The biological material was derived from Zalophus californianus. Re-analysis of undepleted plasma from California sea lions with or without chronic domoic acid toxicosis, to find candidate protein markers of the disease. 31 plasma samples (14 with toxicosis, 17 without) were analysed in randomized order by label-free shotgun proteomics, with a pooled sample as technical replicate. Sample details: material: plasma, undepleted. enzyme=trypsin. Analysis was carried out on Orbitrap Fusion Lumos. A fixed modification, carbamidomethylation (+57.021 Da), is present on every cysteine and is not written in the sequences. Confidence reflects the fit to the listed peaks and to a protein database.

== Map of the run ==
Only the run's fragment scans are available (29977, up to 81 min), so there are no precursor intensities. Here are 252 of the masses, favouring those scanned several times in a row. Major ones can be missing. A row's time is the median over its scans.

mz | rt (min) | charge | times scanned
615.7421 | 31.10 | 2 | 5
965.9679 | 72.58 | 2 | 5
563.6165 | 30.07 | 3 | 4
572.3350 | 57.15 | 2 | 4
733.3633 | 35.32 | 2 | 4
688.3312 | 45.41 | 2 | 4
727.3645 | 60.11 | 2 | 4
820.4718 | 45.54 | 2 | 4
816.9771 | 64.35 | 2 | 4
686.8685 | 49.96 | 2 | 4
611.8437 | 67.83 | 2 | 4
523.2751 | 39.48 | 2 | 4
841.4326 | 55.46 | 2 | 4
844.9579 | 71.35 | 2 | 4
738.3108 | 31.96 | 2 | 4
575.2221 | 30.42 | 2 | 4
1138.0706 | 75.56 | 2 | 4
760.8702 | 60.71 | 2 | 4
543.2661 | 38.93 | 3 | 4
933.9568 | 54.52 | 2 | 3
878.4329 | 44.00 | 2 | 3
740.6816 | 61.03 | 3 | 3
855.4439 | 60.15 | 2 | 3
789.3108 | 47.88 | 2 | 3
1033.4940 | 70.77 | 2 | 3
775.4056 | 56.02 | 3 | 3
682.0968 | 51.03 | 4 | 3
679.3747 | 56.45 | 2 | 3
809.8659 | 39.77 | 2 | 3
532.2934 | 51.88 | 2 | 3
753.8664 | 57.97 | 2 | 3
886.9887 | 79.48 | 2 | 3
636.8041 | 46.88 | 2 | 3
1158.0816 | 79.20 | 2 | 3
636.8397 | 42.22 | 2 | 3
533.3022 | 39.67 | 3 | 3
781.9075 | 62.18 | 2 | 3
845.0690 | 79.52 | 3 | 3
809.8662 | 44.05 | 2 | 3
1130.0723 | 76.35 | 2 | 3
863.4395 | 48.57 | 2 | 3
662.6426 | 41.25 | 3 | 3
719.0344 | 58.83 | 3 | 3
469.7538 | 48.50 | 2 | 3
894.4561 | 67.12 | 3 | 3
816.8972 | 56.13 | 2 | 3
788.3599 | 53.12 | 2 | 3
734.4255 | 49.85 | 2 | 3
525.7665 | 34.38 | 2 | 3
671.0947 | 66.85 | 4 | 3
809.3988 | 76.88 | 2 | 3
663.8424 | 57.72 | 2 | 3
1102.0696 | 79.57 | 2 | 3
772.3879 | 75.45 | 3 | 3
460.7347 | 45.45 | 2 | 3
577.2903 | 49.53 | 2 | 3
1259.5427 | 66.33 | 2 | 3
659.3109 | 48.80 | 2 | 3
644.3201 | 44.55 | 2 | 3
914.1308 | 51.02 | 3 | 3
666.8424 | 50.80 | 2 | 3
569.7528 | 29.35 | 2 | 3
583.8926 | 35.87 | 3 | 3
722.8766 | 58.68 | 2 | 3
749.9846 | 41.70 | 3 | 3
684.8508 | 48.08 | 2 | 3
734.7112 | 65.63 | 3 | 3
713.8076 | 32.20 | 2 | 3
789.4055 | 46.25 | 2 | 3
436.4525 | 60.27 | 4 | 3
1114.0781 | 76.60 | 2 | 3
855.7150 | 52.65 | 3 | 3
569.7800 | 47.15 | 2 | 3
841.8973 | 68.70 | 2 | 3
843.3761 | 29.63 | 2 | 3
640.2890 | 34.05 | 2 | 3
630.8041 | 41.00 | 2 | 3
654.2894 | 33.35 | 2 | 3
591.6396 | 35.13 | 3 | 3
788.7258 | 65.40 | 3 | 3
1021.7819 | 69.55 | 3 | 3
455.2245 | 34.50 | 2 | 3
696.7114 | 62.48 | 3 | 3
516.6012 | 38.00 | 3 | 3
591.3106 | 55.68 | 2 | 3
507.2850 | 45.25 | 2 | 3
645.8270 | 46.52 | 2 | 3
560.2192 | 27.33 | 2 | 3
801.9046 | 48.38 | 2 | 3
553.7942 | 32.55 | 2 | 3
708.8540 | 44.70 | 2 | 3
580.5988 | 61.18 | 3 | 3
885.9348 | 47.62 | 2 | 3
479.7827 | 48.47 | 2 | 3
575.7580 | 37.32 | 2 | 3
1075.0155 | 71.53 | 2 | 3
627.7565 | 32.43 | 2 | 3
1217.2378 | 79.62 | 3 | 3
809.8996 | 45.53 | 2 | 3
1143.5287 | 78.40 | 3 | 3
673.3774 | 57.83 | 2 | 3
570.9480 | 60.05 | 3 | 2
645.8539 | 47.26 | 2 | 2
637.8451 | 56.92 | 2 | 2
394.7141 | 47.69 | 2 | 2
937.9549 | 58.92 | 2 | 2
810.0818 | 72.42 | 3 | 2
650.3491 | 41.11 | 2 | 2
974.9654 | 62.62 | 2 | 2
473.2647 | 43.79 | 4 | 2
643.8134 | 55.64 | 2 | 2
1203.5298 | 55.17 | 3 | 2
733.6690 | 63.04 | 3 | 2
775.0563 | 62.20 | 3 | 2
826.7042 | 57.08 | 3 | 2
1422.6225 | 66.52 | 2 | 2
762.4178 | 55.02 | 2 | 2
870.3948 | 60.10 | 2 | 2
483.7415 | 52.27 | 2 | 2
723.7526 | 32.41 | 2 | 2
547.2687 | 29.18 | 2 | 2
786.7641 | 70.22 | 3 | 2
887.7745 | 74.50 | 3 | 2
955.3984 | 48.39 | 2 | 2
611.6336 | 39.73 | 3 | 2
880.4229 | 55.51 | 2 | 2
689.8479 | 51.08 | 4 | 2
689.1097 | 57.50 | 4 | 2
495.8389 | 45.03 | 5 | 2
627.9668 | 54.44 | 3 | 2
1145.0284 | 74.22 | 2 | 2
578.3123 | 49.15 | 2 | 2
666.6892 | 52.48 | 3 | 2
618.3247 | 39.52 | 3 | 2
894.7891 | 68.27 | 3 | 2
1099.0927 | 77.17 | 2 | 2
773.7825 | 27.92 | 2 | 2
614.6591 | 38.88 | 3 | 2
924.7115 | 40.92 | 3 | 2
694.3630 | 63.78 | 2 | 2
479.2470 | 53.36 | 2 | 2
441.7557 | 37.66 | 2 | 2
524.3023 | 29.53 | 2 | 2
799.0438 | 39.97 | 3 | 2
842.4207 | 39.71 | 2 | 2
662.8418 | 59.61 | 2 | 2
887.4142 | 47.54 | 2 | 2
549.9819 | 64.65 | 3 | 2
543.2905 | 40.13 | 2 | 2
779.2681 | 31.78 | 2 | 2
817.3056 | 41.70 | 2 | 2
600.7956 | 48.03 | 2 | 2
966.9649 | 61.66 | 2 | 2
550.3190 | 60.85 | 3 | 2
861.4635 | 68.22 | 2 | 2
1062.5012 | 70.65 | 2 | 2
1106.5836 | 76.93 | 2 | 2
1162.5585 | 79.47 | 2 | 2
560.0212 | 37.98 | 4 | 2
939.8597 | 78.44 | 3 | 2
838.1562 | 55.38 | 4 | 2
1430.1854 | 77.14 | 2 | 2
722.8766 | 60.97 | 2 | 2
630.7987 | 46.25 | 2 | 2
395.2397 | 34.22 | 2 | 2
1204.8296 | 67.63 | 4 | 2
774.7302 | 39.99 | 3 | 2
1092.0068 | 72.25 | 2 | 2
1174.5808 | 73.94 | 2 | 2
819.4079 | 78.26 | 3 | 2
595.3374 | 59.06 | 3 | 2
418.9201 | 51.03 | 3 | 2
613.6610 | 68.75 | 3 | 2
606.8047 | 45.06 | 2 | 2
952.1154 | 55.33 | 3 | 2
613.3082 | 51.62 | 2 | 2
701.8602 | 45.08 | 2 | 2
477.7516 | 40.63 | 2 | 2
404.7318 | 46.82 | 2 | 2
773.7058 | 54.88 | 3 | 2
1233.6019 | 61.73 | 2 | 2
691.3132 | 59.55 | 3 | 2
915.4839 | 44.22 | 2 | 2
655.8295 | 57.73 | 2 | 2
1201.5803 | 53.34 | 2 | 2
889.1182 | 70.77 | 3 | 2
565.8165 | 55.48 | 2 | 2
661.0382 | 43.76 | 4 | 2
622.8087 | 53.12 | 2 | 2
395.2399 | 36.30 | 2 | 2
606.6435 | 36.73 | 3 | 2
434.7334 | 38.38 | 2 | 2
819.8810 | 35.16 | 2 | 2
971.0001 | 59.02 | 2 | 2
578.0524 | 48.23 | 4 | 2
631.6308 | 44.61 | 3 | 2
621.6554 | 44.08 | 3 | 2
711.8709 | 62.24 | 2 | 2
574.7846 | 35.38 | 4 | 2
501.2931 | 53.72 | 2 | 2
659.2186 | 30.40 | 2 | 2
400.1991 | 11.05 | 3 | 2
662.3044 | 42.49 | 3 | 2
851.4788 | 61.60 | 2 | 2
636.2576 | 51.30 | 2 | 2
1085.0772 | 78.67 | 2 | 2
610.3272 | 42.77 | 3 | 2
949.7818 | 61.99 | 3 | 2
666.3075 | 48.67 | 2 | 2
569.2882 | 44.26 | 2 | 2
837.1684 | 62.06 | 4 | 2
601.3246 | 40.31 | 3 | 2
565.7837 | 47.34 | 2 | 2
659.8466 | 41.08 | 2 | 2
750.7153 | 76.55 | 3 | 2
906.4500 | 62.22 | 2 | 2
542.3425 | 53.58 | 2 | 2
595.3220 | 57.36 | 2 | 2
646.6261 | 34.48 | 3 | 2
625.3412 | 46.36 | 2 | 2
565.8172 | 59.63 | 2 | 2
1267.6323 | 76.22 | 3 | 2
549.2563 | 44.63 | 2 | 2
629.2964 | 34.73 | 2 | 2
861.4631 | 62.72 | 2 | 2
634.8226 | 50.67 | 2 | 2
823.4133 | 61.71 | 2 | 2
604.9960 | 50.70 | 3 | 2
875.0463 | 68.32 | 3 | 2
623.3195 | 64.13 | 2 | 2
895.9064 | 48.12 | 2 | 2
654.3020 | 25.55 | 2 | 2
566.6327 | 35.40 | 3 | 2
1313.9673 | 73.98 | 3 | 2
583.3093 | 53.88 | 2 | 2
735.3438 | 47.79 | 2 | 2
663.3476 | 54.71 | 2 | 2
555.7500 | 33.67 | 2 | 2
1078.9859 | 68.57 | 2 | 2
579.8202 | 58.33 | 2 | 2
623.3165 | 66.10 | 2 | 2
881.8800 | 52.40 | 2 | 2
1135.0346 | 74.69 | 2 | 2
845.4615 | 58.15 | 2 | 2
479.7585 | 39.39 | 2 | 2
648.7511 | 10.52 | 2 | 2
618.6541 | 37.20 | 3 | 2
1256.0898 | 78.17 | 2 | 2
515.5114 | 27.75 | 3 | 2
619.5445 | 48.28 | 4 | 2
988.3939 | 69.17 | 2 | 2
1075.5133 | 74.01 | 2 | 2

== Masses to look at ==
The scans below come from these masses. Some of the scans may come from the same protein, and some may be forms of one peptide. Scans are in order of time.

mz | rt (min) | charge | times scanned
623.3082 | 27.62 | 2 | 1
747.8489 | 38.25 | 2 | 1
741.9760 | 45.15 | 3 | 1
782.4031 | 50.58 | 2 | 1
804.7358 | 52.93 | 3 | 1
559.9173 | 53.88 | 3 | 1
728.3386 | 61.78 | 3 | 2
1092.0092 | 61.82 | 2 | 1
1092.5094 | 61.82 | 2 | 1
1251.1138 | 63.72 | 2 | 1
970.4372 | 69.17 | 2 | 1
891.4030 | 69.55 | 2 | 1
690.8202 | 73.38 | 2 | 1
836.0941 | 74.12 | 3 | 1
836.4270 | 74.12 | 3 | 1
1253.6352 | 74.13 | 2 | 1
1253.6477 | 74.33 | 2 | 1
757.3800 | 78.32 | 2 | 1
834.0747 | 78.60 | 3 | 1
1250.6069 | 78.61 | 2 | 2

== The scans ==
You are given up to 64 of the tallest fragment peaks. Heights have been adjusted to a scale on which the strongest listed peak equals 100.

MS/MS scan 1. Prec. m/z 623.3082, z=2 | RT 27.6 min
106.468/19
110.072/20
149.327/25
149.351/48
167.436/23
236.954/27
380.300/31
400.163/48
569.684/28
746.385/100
Peptide candidates:
#1 FDHVITNENR at M+1 | 0.55
What each peak is:
  746.385 y6
  400.163 b3 +FDH
  110.072 imm. H

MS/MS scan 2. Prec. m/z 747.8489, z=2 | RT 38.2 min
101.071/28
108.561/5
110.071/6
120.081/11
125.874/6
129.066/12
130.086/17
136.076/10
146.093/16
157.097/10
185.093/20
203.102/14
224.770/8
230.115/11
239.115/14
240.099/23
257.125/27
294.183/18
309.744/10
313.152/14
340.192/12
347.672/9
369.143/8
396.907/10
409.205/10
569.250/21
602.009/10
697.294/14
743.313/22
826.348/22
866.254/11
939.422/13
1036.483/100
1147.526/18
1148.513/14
Peptide candidates:
#1 TTQQPLEQCDFK | 0.99
What each peak is:
  294.183 y2 +FK
  409.205 y3 +D
  697.294 y5 +QC
  826.348 y6 +E
  939.422 y7 +L
  1036.483 y8 +P
  203.102 b2 +TT
  130.086 y1-NH3
  1147.526 y9-NH3
  185.093 b2-H2O
  313.152 b3-H2O
  230.115 internal TQ
  257.125 internal QQ
  101.071 imm. Q
  120.081 imm. F

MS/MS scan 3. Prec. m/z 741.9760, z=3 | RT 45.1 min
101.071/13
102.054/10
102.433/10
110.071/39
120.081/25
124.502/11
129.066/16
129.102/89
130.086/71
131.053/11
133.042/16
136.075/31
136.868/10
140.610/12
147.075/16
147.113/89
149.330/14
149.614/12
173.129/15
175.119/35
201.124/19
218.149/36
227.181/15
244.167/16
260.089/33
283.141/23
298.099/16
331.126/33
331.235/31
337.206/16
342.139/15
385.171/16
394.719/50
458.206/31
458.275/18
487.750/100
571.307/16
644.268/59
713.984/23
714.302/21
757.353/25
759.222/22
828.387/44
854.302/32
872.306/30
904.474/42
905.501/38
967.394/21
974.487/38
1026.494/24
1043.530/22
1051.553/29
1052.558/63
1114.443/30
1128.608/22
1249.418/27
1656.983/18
Peptide candidates: unassigned

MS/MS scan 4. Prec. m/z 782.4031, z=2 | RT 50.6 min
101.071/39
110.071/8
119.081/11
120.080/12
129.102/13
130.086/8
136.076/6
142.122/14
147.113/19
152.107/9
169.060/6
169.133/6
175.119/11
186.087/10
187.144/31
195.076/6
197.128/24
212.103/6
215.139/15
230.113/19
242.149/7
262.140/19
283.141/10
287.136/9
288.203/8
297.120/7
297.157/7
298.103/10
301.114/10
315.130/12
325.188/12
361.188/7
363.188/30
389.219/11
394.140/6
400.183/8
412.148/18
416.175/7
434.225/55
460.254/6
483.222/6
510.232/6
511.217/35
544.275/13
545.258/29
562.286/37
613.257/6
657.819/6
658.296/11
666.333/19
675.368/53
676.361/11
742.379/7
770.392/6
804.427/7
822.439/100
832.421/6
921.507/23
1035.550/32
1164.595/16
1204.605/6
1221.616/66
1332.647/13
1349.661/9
Peptide candidates:
#1 LTQGENVFLQATDK | 0.99
What each peak is:
  147.113 y1 +K
  262.140 y2 +D
  363.188 y3 +T
  434.225 y4 +A
  562.286 y5 +Q
  675.368 y6 +L
  822.439 y7 +F
  921.507 y8 +V
  1035.550 y9 +N
  1164.595 y10 +E
  1221.616 y11 +G
  1349.661 y12 +Q
  215.139 b2 +LT
  742.379 b7
  129.102 y1-H2O
  130.086 y1-NH3
  544.275 y5-H2O
  545.258 y5-NH3
  804.427 y7-H2O
  1332.647 y12-NH3
  666.333 y12-H2O++
  197.128 b2-H2O
  325.188 b3-H2O
  187.144 a2
  186.087 internal QG
  212.103 internal TQ-H2O
  230.113 internal TQ
  242.149 internal LQ
  287.136 internal TQG
  297.120 internal QGE-H2O
  301.114 internal GEN
  315.130 internal QGE
  361.188 internal NVF
  389.219 internal FLQ
  400.183 internal GENV
  460.254 internal FLQA
  101.071 imm. Q
  120.080 imm. F

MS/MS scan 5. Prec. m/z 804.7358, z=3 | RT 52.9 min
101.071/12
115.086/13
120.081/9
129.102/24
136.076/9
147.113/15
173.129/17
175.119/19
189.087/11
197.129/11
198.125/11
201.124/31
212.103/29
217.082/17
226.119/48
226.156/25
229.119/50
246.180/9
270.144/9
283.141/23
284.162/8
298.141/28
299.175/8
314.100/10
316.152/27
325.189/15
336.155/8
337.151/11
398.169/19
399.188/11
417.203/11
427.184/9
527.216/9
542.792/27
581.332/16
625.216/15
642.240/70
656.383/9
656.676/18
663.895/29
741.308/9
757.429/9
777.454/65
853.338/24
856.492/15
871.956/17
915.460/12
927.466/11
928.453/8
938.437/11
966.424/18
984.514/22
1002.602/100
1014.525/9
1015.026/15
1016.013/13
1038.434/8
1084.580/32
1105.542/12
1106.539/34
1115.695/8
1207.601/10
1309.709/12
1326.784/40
Peptide candidates:
#1 LDSEPQGDEDPNIPKPVSFTVK | 0.99
What each peak is:
  147.113 y1 +K
  246.180 y2 +V
  581.332 y5 +SFT
  777.454 y7 +PV
  1002.602 y9 +PK
  1115.695 y10 +I
  1326.784 y12 +PN
  663.895 y12++
  871.956 y16++
  984.514 y18++ +PQ
  229.119 b2 +LD
  316.152 b3 +S
  129.102 y1-H2O
  927.466 y17-NH3++
  298.141 b3-H2O
  427.184 b4-H2O
  201.124 a2
  283.141 internal PQG
  284.162 internal PVS
  325.189 internal PNI
  336.155 internal SFT
  398.169 internal PQGD
  527.216 internal PQGDE
  642.240 internal PQGDED
  656.383 internal PKPVSF
  101.071 imm. Q
  120.081 imm. F

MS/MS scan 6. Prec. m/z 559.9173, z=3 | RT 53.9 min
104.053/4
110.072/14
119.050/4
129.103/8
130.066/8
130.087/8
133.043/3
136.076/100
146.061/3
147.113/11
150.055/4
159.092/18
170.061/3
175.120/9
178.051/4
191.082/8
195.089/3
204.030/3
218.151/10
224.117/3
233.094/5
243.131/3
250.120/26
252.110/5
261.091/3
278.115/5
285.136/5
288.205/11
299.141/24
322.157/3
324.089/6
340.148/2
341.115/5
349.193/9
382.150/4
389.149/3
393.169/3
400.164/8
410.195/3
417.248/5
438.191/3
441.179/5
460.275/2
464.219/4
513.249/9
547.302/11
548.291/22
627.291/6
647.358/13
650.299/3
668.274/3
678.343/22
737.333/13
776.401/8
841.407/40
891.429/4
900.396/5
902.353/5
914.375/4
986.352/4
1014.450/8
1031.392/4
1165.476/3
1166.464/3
Peptide candidates:
#1 HFDINCDEVMEIR | 0.99
What each peak is:
  175.120 y1 +R
  288.205 y2 +I
  417.248 y3 +E
  548.291 y4 +M
  647.358 y5 +V
  776.401 y6 +E
  891.429 y7 +D
  285.136 b2 +HF
  400.164 b3 +D
  513.249 b4 +I
  627.291 b5 +N
  902.353 b7 +CD
  1031.392 b8 +E
  382.150 b3-H2O
  104.053 imm. M
  110.072 imm. H
  133.043 imm. C(cam)

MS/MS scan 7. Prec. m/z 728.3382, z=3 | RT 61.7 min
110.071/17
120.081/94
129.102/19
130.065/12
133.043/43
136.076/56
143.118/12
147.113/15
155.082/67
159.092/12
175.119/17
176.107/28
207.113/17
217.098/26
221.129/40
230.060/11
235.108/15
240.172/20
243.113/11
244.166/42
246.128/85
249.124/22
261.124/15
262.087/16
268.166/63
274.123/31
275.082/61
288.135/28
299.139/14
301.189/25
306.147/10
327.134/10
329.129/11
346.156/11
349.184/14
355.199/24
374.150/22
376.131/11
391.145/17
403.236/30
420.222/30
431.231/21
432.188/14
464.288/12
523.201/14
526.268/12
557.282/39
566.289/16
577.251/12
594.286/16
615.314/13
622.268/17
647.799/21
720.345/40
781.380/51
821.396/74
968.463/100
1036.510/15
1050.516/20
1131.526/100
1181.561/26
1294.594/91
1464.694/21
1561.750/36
Peptide candidates:
#1 FTCNVPGIYYFTYHASSR | 0.99
What each peak is:
  175.119 y1 +R
  349.184 y3 +SS
  420.222 y4 +A
  557.282 y5 +H
  720.345 y6 +Y
  821.396 y7 +T
  968.463 y8 +F
  1131.526 y9 +Y
  1294.594 y10 +Y
  647.799 y10++
  1464.694 y12 +GI
  1561.750 y13 +P
  781.380 y13++
  249.124 b2 +FT
  523.201 b4 +CN
  622.268 b5 +V
  391.145 b3-H2O
  221.129 a2
  155.082 internal PG
  262.087 internal TC
  268.166 internal PGI
  275.082 internal CN
  299.139 internal YY-CO
  327.134 internal YY
  374.150 internal CNV
  376.131 internal TCN
  431.231 internal PGIY
  110.071 imm. H
  120.081 imm. F
  133.043 imm. C(cam)
  136.076 imm. Y

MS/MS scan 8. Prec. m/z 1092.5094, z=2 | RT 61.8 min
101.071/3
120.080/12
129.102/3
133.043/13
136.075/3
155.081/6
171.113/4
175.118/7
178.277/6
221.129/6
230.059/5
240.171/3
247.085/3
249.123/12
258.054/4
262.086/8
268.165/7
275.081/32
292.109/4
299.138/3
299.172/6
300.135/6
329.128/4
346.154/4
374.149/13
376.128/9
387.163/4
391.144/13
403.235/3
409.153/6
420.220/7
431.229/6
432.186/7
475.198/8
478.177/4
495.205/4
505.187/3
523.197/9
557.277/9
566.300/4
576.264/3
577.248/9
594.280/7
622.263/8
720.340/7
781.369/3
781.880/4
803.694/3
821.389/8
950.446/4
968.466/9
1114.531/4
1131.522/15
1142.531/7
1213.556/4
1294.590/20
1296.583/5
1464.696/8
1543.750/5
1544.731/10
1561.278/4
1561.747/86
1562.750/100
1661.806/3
Peptide candidates:
#1 FTCNVPGIYYFTYHASSR at M+1 | 0.99
What each peak is:
  175.118 y1 +R
  420.220 y4 +ASS
  557.277 y5 +H
  720.340 y6 +Y
  821.389 y7 +T
  968.466 y8 +F
  1131.522 y9 +Y
  1294.590 y10 +Y
  1464.696 y12 +GI
  1561.747 y13 +P
  781.369 y13++
  249.123 b2 +FT
  409.153 b3 +C
  523.197 b4 +N
  622.263 b5 +V
  950.446 y8-H2O
  1543.750 y13-H2O
  1544.731 y13-NH3
  391.144 b3-H2O
  505.187 b4-H2O
  221.129 a2
  495.205 a4
  155.081 internal PG
  171.113 internal GI
  247.085 internal CN-CO
  262.086 internal TC
  268.165 internal PGI
  275.081 internal CN
  374.149 internal CNV
  376.128 internal TCN
  431.229 internal PGIY
  475.198 internal TCNV
  120.080 imm. F
  133.043 imm. C(cam)
  136.075 imm. Y
  1562.750 y13 iso1

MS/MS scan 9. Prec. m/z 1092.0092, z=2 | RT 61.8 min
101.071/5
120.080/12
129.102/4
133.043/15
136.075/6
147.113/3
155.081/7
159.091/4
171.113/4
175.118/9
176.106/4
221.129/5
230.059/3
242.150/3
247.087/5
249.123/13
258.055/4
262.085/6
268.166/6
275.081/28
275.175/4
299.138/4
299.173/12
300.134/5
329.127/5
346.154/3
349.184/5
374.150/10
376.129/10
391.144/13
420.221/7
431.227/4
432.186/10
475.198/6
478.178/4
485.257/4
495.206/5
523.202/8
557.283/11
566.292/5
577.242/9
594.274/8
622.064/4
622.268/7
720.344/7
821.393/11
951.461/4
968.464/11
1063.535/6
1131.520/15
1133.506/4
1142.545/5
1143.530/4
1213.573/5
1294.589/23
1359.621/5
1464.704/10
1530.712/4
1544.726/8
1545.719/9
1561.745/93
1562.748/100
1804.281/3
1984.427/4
The same neutral mass as scan 7, at another charge and at about the same time. Shared peaks include scan 7's y5, y6, y7, y8, y9, y10, y12 and y13.
Peptide candidates:
#1 FTCNVPGIYYFTYHASSR | 0.99
What each peak is:
  175.118 y1 +R
  349.184 y3 +SS
  420.221 y4 +A
  557.283 y5 +H
  720.344 y6 +Y
  821.393 y7 +T
  968.464 y8 +F
  1131.520 y9 +Y
  1294.589 y10 +Y
  1464.704 y12 +GI
  1561.745 y13 +P
  249.123 b2 +FT
  523.202 b4 +CN
  622.268 b5 +V
  1544.726 y13-NH3
  391.144 b3-H2O
  221.129 a2
  495.206 a4
  594.274 a5
  155.081 internal PG
  171.113 internal GI
  247.087 internal CN-CO
  262.085 internal TC
  268.166 internal PGI
  275.081 internal CN
  374.150 internal CNV
  376.129 internal TCN
  431.227 internal PGIY
  475.198 internal TCNV
  120.080 imm. F
  133.043 imm. C(cam)
  136.075 imm. Y
  1545.719 y13-NH3 iso1
  1562.748 y13 iso1

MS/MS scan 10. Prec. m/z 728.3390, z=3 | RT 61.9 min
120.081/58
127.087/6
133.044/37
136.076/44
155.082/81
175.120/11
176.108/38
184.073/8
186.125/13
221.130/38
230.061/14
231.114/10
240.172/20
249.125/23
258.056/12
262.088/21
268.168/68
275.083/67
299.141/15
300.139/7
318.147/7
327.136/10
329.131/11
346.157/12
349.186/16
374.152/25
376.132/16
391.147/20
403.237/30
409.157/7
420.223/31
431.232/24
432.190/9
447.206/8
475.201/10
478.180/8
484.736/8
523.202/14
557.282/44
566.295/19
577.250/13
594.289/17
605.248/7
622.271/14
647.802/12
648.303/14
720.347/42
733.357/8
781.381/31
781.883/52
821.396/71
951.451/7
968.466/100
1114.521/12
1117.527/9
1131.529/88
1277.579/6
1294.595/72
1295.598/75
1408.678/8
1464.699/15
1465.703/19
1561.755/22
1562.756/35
The same precursor as scan 7 and at about the same time. The peaks in common include scan 7's y7, y8, y9, y10, y10++, y12, y13 and y13++.
Peptide candidates:
#1 FTCNVPGIYYFTYHASSR | 0.99
What each peak is:
  175.120 y1 +R
  349.186 y3 +SS
  420.223 y4 +A
  557.282 y5 +H
  720.347 y6 +Y
  821.396 y7 +T
  968.466 y8 +F
  484.736 y8++
  1131.529 y9 +Y
  1294.595 y10 +Y
  647.802 y10++
  1464.699 y12 +GI
  1561.755 y13 +P
  781.381 y13++
  249.125 b2 +FT
  409.157 b3 +C
  523.202 b4 +N
  622.271 b5 +V
  1277.579 y10-NH3
  231.114 b2-H2O
  391.147 b3-H2O
  605.248 b5-NH3
  221.130 a2
  127.087 internal PG-CO
  155.082 internal PG
  262.088 internal TC
  268.168 internal PGI
  275.083 internal CN
  299.141 internal YY-CO
  327.136 internal YY
  374.152 internal CNV
  376.132 internal TCN
  431.232 internal PGIY
  475.201 internal TCNV
  120.081 imm. F
  133.044 imm. C(cam)
  136.076 imm. Y
  648.303 y10++ iso1
  781.883 y13++ iso1
  1295.598 y10 iso1
  1465.703 y12 iso1
  1562.756 y13 iso1

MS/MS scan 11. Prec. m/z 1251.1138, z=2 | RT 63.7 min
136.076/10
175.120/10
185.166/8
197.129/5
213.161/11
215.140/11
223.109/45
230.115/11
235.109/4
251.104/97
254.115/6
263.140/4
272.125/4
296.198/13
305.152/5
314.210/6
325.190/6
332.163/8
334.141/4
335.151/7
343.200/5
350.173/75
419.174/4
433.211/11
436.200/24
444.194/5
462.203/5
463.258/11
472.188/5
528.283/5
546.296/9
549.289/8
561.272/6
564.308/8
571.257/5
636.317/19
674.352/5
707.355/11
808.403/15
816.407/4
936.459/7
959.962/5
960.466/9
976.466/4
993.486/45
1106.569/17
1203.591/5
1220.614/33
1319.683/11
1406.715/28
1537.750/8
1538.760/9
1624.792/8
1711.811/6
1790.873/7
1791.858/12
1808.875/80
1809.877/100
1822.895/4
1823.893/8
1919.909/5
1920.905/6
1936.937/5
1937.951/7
Peptide candidates:
#1 EAVLRVVDSLNQRSSEENLYR with an aluminium ion in place of three protons (+23.958 Da) (unlocalised) | 0.40
What each peak is:
  175.120 y1 +R
  1809.877 y15
  993.486 b9
  1106.569 b10 +L
  1220.614 b11 +N
  1936.937 b17
  1791.858 y15-H2O
  674.352 b6-H2O
  976.466 b9-NH3
  1203.591 b11-NH3
  1790.873 b16-NH3
  1919.909 b17-NH3
  959.962 b17-H2O++
  960.466 b17-NH3++
  136.076 imm. Y
  1920.905 b17-NH3 iso1
  1937.951 b17 iso1

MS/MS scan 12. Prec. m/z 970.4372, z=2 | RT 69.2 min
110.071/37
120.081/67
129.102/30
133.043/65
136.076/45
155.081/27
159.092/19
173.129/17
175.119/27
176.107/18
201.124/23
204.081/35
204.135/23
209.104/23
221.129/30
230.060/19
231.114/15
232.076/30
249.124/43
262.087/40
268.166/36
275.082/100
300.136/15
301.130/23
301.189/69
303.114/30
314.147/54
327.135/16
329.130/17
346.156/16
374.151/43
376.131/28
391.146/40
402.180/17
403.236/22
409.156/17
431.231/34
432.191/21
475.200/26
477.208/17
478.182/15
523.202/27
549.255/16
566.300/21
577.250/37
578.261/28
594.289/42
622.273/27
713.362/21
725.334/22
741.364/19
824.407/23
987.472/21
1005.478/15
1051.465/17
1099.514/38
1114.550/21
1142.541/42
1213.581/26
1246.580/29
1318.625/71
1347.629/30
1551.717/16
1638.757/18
Relative to scan 7, the neutral mass is about 243.13 Da lighter. Shared peaks include that scan's b2, b4 and b5. Shifted by that mass: scan 7's y5 to 314.147 (y3 here), y6 to 477.208 (y4 here), y7 to 578.261 (y5 here), y8 to 725.334 (y6 here), y10 to 1051.465 (y8 here).
Peptide candidates:
#1 FTCNVPGIYYFTYHAS | 0.99
What each peak is:
  314.147 y3 +HAS
  477.208 y4 +Y
  578.261 y5 +T
  725.334 y6 +F
  1051.465 y8 +YY
  1318.625 y11 +PGI
  249.124 b2 +FT
  409.156 b3 +C
  523.202 b4 +N
  622.273 b5 +V
  231.114 b2-H2O
  391.146 b3-H2O
  221.129 a2
  268.166 internal PGI
  374.151 internal CNV
  376.131 internal TCN
  402.180 internal TYH
  431.231 internal PGIY
  475.200 internal TCNV
  741.364 internal PGIYYF
  110.071 imm. H
  120.081 imm. F
  133.043 imm. C(cam)
  136.076 imm. Y

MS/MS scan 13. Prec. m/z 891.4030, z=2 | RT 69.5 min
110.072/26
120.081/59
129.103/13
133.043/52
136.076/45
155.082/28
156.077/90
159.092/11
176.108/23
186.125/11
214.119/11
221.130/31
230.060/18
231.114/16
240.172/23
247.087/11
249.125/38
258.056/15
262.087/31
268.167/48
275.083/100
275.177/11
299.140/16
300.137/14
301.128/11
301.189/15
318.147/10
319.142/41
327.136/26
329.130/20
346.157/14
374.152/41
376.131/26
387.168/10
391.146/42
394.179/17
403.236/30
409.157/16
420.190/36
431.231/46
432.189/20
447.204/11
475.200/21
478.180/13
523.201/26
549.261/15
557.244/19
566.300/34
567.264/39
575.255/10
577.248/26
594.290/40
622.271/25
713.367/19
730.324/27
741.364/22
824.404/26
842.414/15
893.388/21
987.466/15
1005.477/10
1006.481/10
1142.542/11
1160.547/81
Against scan 12, this peptide measures about 158.07 Da lighter. The peaks in common include scan 12's b2, b3, b4 and b5. Shifted by that mass: that scan's y3 to 156.077 (y1 here), y4 to 319.142 (y2 here), y5 to 420.190 (y3 here), y6 to 567.264 (y4 here), y8 to 893.388 (y6 here).
Peptide candidates:
#1 FTCNVPGIYYFTYH | 0.99
What each peak is:
  156.077 y1 +H
  319.142 y2 +Y
  420.190 y3 +T
  567.264 y4 +F
  730.324 y5 +Y
  893.388 y6 +Y
  1006.481 y7 +I
  1160.547 y9 +PG
  249.125 b2 +FT
  409.157 b3 +C
  523.201 b4 +N
  622.271 b5 +V
  1142.542 y9-H2O
  231.114 b2-H2O
  391.146 b3-H2O
  221.130 a2
  155.082 internal PG
  186.125 internal NV-CO
  214.119 internal NV
  247.087 internal CN-CO
  262.087 internal TC
  268.167 internal PGI
  275.083 internal CN
  299.140 internal YY-CO
  327.136 internal YY
  374.152 internal CNV
  376.131 internal TCN
  431.231 internal PGIY
  475.200 internal TCNV
  575.255 internal YYFT
  741.364 internal PGIYYF
  110.072 imm. H
  120.081 imm. F
  133.043 imm. C(cam)
  136.076 imm. Y

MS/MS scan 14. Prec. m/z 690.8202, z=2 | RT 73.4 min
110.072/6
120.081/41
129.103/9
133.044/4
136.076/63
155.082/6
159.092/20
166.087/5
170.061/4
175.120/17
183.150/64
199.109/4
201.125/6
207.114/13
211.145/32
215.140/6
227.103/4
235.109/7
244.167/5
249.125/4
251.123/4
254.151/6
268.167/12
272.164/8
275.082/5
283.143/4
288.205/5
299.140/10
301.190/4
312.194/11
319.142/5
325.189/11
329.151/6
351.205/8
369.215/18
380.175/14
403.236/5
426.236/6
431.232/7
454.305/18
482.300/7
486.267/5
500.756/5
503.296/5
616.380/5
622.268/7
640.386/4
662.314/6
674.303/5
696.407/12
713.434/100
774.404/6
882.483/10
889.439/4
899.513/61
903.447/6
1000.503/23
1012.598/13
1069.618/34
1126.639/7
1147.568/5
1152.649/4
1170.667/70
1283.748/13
Compared with scan 13, this peptide measures about 401.17 Da lighter. Recurring here: scan 13's b2 and b5. Moved by the same mass: that scan's y5 to 329.151 (y2 here).
Peptide candidates:
#1 FTCNVPGIYYF | 0.75
What each peak is:
  166.087 y1 +F
  329.151 y2 +Y
  662.314 y5 +GIY
  249.125 b2 +FT
  622.268 b5 +CNV
  120.081 imm. F
  133.044 imm. C(cam)
  136.076 imm. Y

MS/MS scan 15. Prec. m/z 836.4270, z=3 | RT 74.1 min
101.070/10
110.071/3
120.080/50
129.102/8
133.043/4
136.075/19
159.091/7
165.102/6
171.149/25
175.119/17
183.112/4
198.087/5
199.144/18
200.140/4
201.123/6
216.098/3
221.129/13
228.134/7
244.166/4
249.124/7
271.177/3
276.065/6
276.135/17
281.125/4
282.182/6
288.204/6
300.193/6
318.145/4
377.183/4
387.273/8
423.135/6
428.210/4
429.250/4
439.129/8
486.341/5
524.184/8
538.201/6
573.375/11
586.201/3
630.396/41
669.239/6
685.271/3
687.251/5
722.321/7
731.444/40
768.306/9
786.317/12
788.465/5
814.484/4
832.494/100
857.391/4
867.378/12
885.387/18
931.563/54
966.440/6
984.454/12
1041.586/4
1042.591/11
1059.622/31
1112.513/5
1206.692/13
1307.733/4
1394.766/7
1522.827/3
Peptide candidates:
#1 VVTFCDYVQSTFQVTTGSVVLR at M+1 | 0.99
What each peak is:
  175.119 y1 +R
  288.204 y2 +L
  387.273 y3 +V
  486.341 y4 +V
  573.375 y5 +S
  630.396 y6 +G
  731.444 y7 +T
  832.494 y8 +T
  931.563 y9 +V
  1059.622 y10 +Q
  1206.692 y11 +F
  1307.733 y12 +T
  1394.766 y13 +S
  1522.827 y14 +Q
  199.144 b2 +VV
  300.193 b3 +T
  722.321 b6 +FCD
  885.387 b7 +Y
  984.454 b8 +V
  1112.513 b9 +Q
  271.177 y2-NH3
  814.484 y8-H2O
  1042.591 y10-NH3
  282.182 b3-H2O
  429.250 b4-H2O
  867.378 b7-H2O
  966.440 b8-H2O
  171.149 a2
  857.391 a7
  183.112 internal VT-H2O
  198.087 internal QS-H2O
  200.140 internal VQ-CO
  201.123 internal VT
  216.098 internal QS
  221.129 internal TF-CO
  228.134 internal VQ
  249.124 internal TF
  276.065 internal CD
  276.135 internal FQ
  377.183 internal TFQ
  423.135 internal FCD
  439.129 internal CDY
  524.184 internal TFCD
  538.201 internal CDYV
  586.201 internal FCDY
  101.070 imm. Q
  120.080 imm. F
  133.043 imm. C(cam)
  136.075 imm. Y

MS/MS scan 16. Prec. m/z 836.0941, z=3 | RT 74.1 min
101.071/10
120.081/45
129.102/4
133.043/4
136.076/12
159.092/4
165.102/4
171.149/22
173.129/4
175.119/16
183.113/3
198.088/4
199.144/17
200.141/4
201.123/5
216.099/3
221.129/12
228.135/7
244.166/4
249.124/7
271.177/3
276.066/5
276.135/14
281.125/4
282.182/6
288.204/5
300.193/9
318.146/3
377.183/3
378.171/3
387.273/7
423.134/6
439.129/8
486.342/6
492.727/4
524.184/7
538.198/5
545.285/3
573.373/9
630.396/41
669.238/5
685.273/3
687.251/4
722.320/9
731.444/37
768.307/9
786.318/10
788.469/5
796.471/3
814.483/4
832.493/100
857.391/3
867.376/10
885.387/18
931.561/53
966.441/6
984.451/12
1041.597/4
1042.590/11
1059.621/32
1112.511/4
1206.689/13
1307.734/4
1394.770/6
Peptide candidates:
#1 VVTFCDYVQSTFQVTTGSVVLR | 0.99
What each peak is:
  175.119 y1 +R
  288.204 y2 +L
  387.273 y3 +V
  486.342 y4 +V
  573.373 y5 +S
  630.396 y6 +G
  731.444 y7 +T
  832.493 y8 +T
  931.561 y9 +V
  1059.621 y10 +Q
  1206.689 y11 +F
  1307.734 y12 +T
  1394.770 y13 +S
  199.144 b2 +VV
  300.193 b3 +T
  722.320 b6 +FCD
  885.387 b7 +Y
  984.451 b8 +V
  1112.511 b9 +Q
  271.177 y2-NH3
  814.483 y8-H2O
  1042.590 y10-NH3
  282.182 b3-H2O
  867.376 b7-H2O
  966.441 b8-H2O
  171.149 a2
  857.391 a7
  173.129 internal VT-CO
  183.113 internal VT-H2O
  198.088 internal QS-H2O
  200.141 internal VQ-CO
  201.123 internal VT
  216.099 internal QS
  221.129 internal TF-CO
  228.135 internal VQ
  249.124 internal TF
  276.066 internal CD
  276.135 internal FQ
  377.183 internal TFQ
  423.134 internal FCD
  439.129 internal CDY
  524.184 internal TFCD
  538.198 internal CDYV
  101.071 imm. Q
  120.081 imm. F
  133.043 imm. C(cam)
  136.076 imm. Y

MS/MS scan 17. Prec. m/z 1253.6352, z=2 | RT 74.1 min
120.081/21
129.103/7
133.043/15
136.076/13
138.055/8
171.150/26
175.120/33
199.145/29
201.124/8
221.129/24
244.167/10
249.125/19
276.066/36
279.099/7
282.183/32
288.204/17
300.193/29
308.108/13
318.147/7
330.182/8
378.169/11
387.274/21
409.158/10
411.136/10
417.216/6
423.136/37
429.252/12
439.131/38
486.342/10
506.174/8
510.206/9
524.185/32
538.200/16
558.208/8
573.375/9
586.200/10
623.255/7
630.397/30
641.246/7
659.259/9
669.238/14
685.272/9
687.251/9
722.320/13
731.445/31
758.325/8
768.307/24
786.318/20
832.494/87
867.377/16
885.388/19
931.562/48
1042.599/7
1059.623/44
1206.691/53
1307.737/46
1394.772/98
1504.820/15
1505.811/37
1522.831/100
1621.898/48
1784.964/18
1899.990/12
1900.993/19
Same neutral mass as scan 16, at another charge and at about the same time. Recurring here: that scan's y6, y7, y8, y9, y10, y11, y12 and y13.
Peptide candidates:
#1 VVTFCDYVQSTFQVTTGSVVLR | 0.99
What each peak is:
  175.120 y1 +R
  288.204 y2 +L
  387.274 y3 +V
  486.342 y4 +V
  573.375 y5 +S
  630.397 y6 +G
  731.445 y7 +T
  832.494 y8 +T
  931.562 y9 +V
  1059.623 y10 +Q
  1206.691 y11 +F
  1307.737 y12 +T
  1394.772 y13 +S
  1522.831 y14 +Q
  1621.898 y15 +V
  1784.964 y16 +Y
  1899.990 y17 +D
  199.145 b2 +VV
  300.193 b3 +T
  722.320 b6 +FCD
  885.388 b7 +Y
  1042.599 y10-NH3
  1504.820 y14-H2O
  1505.811 y14-NH3
  282.183 b3-H2O
  429.252 b4-H2O
  867.377 b7-H2O
  171.150 a2
  201.124 internal VT
  221.129 internal TF-CO
  249.125 internal TF
  276.066 internal CD
  279.099 internal DY
  308.108 internal FC
  378.169 internal DYV
  409.158 internal TFC
  423.136 internal FCD
  439.131 internal CDY
  524.185 internal TFCD
  538.200 internal CDYV
  586.200 internal FCDY
  120.081 imm. F
  133.043 imm. C(cam)
  136.076 imm. Y
  1900.993 y17 iso1

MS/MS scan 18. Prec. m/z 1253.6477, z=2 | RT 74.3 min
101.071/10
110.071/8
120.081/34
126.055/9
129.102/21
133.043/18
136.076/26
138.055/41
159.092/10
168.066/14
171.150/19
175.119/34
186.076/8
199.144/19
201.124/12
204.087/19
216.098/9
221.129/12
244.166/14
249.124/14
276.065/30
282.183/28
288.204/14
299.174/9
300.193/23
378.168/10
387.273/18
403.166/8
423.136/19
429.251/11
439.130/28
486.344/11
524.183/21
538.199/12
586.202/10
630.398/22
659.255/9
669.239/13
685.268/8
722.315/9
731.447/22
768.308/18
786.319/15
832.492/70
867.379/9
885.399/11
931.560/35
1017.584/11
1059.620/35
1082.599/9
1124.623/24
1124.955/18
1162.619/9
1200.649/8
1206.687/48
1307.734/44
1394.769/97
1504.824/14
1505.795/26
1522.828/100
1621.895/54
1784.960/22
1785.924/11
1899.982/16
The same neutral mass as scan 16, at another charge and at about the same time. Recurring here: that scan's y6, y7, y8, y9, y10, y11, y12 and y13.
Peptide candidates:
#1 VVTFCDYVQSTFQVTTGSVVLR | 0.90
What each peak is:
  175.119 y1 +R
  288.204 y2 +L
  387.273 y3 +V
  486.344 y4 +V
  630.398 y6 +GS
  731.447 y7 +T
  832.492 y8 +T
  931.560 y9 +V
  1059.620 y10 +Q
  1206.687 y11 +F
  1307.734 y12 +T
  1394.769 y13 +S
  1522.828 y14 +Q
  1621.895 y15 +V
  1784.960 y16 +Y
  1899.982 y17 +D
  199.144 b2 +VV
  300.193 b3 +T
  722.315 b6 +FCD
  1504.824 y14-H2O
  1505.795 y14-NH3
  282.183 b3-H2O
  429.251 b4-H2O
  867.379 b7-H2O
  171.150 a2
  201.124 internal VT
  216.098 internal QS
  221.129 internal TF-CO
  249.124 internal TF
  276.065 internal CD
  378.168 internal DYV
  423.136 internal FCD
  439.130 internal CDY
  524.183 internal TFCD
  538.199 internal CDYV
  586.202 internal FCDY
  101.071 imm. Q
  120.081 imm. F
  133.043 imm. C(cam)
  136.076 imm. Y

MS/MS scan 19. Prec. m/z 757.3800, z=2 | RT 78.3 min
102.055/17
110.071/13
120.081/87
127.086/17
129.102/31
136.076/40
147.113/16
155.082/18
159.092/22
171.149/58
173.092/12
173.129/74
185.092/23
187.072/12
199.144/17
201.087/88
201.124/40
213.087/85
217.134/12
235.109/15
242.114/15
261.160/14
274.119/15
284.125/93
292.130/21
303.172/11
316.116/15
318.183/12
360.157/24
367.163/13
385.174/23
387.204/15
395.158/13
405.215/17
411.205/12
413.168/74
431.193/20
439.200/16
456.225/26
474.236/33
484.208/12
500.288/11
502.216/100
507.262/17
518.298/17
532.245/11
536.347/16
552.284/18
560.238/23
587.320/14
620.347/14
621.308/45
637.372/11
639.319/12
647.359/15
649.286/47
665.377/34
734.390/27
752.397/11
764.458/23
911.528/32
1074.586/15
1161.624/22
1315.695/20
Peptide candidates:
#1 SIFSGFLLFPDAEA | 0.90
What each peak is:
  502.216 y5
  649.286 y6 +F
  201.124 b2 +SI
  639.319 b6
  752.397 b7 +L
  201.087 y2-H2O
  484.208 y5-H2O
  474.236 b5-H2O
  621.308 b6-H2O
  734.390 b7-H2O
  173.129 a2
  274.119 internal FSG-H2O
  284.125 internal PDA
  292.130 internal FSG
  316.116 internal DAE
  318.183 internal GFL
  360.157 internal FPD
  405.215 internal IFSG
  413.168 internal PDAE
  431.193 internal FPDA
  439.200 internal FSGF
  102.055 imm. E
  120.081 imm. F

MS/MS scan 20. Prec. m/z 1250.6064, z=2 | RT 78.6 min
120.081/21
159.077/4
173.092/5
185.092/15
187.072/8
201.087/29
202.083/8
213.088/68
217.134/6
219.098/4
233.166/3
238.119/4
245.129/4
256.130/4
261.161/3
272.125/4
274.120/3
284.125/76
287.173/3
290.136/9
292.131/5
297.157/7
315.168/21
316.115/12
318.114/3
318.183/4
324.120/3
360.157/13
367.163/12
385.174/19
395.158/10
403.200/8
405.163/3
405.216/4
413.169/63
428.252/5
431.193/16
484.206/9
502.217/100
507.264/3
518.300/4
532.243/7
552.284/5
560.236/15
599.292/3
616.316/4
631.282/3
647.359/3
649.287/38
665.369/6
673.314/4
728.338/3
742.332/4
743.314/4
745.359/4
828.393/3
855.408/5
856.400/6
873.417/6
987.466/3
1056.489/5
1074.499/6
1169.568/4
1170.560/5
Peptide candidates:
#1 NSLLGMEGANSIFSGFLLFPDAEA | 0.99
What each peak is:
  219.098 y2 +EA
  290.136 y3 +A
  405.163 y4 +D
  502.217 y5 +P
  649.287 y6 +F
  202.083 b2 +NS
  315.168 b3 +L
  428.252 b4 +L
  616.316 b6 +GM
  745.359 b7 +E
  873.417 b9 +GA
  987.466 b10 +N
  1074.499 b11 +S
  201.087 y2-H2O
  272.125 y3-H2O
  484.206 y5-H2O
  297.157 b3-H2O
  599.292 b6-NH3
  728.338 b7-NH3
  855.408 b9-H2O
  1056.489 b11-H2O
  1169.568 b12-H2O
  1170.560 b12-NH3
  287.173 a3
  159.077 internal EG-CO
  185.092 internal PD-CO
  187.072 internal EG
  213.088 internal PD
  217.134 internal FP-CO
  233.166 internal IF-CO
  245.129 internal FP
  261.161 internal IF
  274.120 internal FSG-H2O
  284.125 internal PDA
  292.131 internal FSG
  316.115 internal DAE
  318.114 internal GME
  318.183 internal GFL
  360.157 internal FPD
  405.216 internal IFSG
  413.169 internal PDAE
  431.193 internal FPDA
  120.081 imm. F

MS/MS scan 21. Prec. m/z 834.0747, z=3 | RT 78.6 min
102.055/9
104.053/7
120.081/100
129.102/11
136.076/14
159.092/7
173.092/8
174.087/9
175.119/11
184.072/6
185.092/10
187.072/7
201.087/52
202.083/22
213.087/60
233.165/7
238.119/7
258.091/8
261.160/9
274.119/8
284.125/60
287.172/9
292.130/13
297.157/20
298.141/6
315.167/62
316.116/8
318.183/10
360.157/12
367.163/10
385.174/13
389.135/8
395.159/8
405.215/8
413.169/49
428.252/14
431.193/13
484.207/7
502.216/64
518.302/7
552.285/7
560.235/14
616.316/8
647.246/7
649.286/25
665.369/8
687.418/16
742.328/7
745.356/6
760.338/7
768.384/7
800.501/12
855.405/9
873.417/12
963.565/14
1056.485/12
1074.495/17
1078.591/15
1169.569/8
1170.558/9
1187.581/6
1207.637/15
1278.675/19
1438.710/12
The same neutral mass as scan 20, at another charge and at about the same time. The peaks in common include that scan's b3, b4, b6, b7, b9, b11, y5 and y6.
Peptide candidates:
#1 NSLLGMEGANSIFSGFLLFPDAEA | 0.90
What each peak is:
  502.216 y5
  649.286 y6 +F
  202.083 b2 +NS
  315.167 b3 +L
  428.252 b4 +L
  616.316 b6 +GM
  745.356 b7 +E
  873.417 b9 +GA
  1074.495 b11 +NS
  1187.581 b12 +I
  201.087 y2-H2O
  484.207 y5-H2O
  184.072 b2-H2O
  297.157 b3-H2O
  298.141 b3-NH3
  855.405 b9-H2O
  1056.485 b11-H2O
  1169.569 b12-H2O
  1170.558 b12-NH3
  174.087 a2
  287.172 a3
  185.092 internal PD-CO
  187.072 internal EG
  213.087 internal PD
  233.165 internal IF-CO
  261.160 internal IF
  274.119 internal FSG-H2O
  284.125 internal PDA
  292.130 internal FSG
  316.116 internal DAE
  318.183 internal GFL
  360.157 internal FPD
  405.215 internal IFSG
  413.169 internal PDAE
  431.193 internal FPDA
  102.055 imm. E
  104.053 imm. M
  120.081 imm. F
Probably mixed in: MPCAEDYLSVVLNR/2 at m/z 833.90, with y1 175.119, b3 389.135, y6 687.418, y7 800.501, y8 963.565, y9 1078.591, y10 1207.637, y11 1278.675, y12 1438.710

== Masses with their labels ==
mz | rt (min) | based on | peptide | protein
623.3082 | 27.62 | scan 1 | FDHVITNENR at M+1 (uncertain) | C1QB, if the peptide is right
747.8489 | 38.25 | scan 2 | TTQQPLEQCDFK | Cathelicidin antimicrobial peptide (A0A6J2CD84)
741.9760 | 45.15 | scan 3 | unknown | -
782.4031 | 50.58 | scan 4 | LTQGENVFLQATDK | C1QB
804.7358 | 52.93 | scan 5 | LDSEPQGDEDPNIPKPVSFTVK | Cathelicidin antimicrobial peptide (A0A6J2CD84)
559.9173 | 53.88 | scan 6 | HFDINCDEVMEIR | Cathelicidin antimicrobial peptide (A0A6J2CD84)
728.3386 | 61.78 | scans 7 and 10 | FTCNVPGIYYFTYHASSR | C1QB
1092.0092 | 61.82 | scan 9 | FTCNVPGIYYFTYHASSR | C1QB
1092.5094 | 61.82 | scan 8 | FTCNVPGIYYFTYHASSR at M+1 | C1QB
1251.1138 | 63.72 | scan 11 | EAVLRVVDSLNQRSSEENLYR plus an aluminium ion in place of three protons (+23.958 Da), site not determined (only a guess) | Cathelicidin antimicrobial peptide (A0A6J2CD84), if the peptide is right
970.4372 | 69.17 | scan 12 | FTCNVPGIYYFTYHAS | C1QB
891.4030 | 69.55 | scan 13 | FTCNVPGIYYFTYH | C1QB
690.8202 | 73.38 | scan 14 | FTCNVPGIYYF (uncertain) | C1QB, if the peptide is right
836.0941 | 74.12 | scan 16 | VVTFCDYVQSTFQVTTGSVVLR | C1QB
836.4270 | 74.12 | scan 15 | VVTFCDYVQSTFQVTTGSVVLR at M+1 | C1QB
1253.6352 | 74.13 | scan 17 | VVTFCDYVQSTFQVTTGSVVLR | C1QB
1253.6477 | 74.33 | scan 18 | VVTFCDYVQSTFQVTTGSVVLR | C1QB
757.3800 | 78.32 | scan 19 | SIFSGFLLFPDAEA | C1QB
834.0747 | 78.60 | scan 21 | NSLLGMEGANSIFSGFLLFPDAEA | C1QB
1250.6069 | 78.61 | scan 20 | NSLLGMEGANSIFSGFLLFPDAEA | C1QB

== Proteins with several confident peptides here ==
- Scans 2, 5 and 6: 3 peptides of Cathelicidin antimicrobial peptide (LOC113917623, A0A6J2CD84). These scans cover residues 60-81, 88-99 and 119-131 of its 170 residues. Scan 11 may belong here too.
- Scans 4, 7, 8, 9, 10, 12, 13, 15, 16, 17, 18, 19, 20 and 21: 7 peptides of Complement C1q subcomponent subunit B (C1QB, A0A6J2C1N2). These scans cover residues 156-173 and 190-249 of its 249 residues. Scans 1 and 14 may belong here too.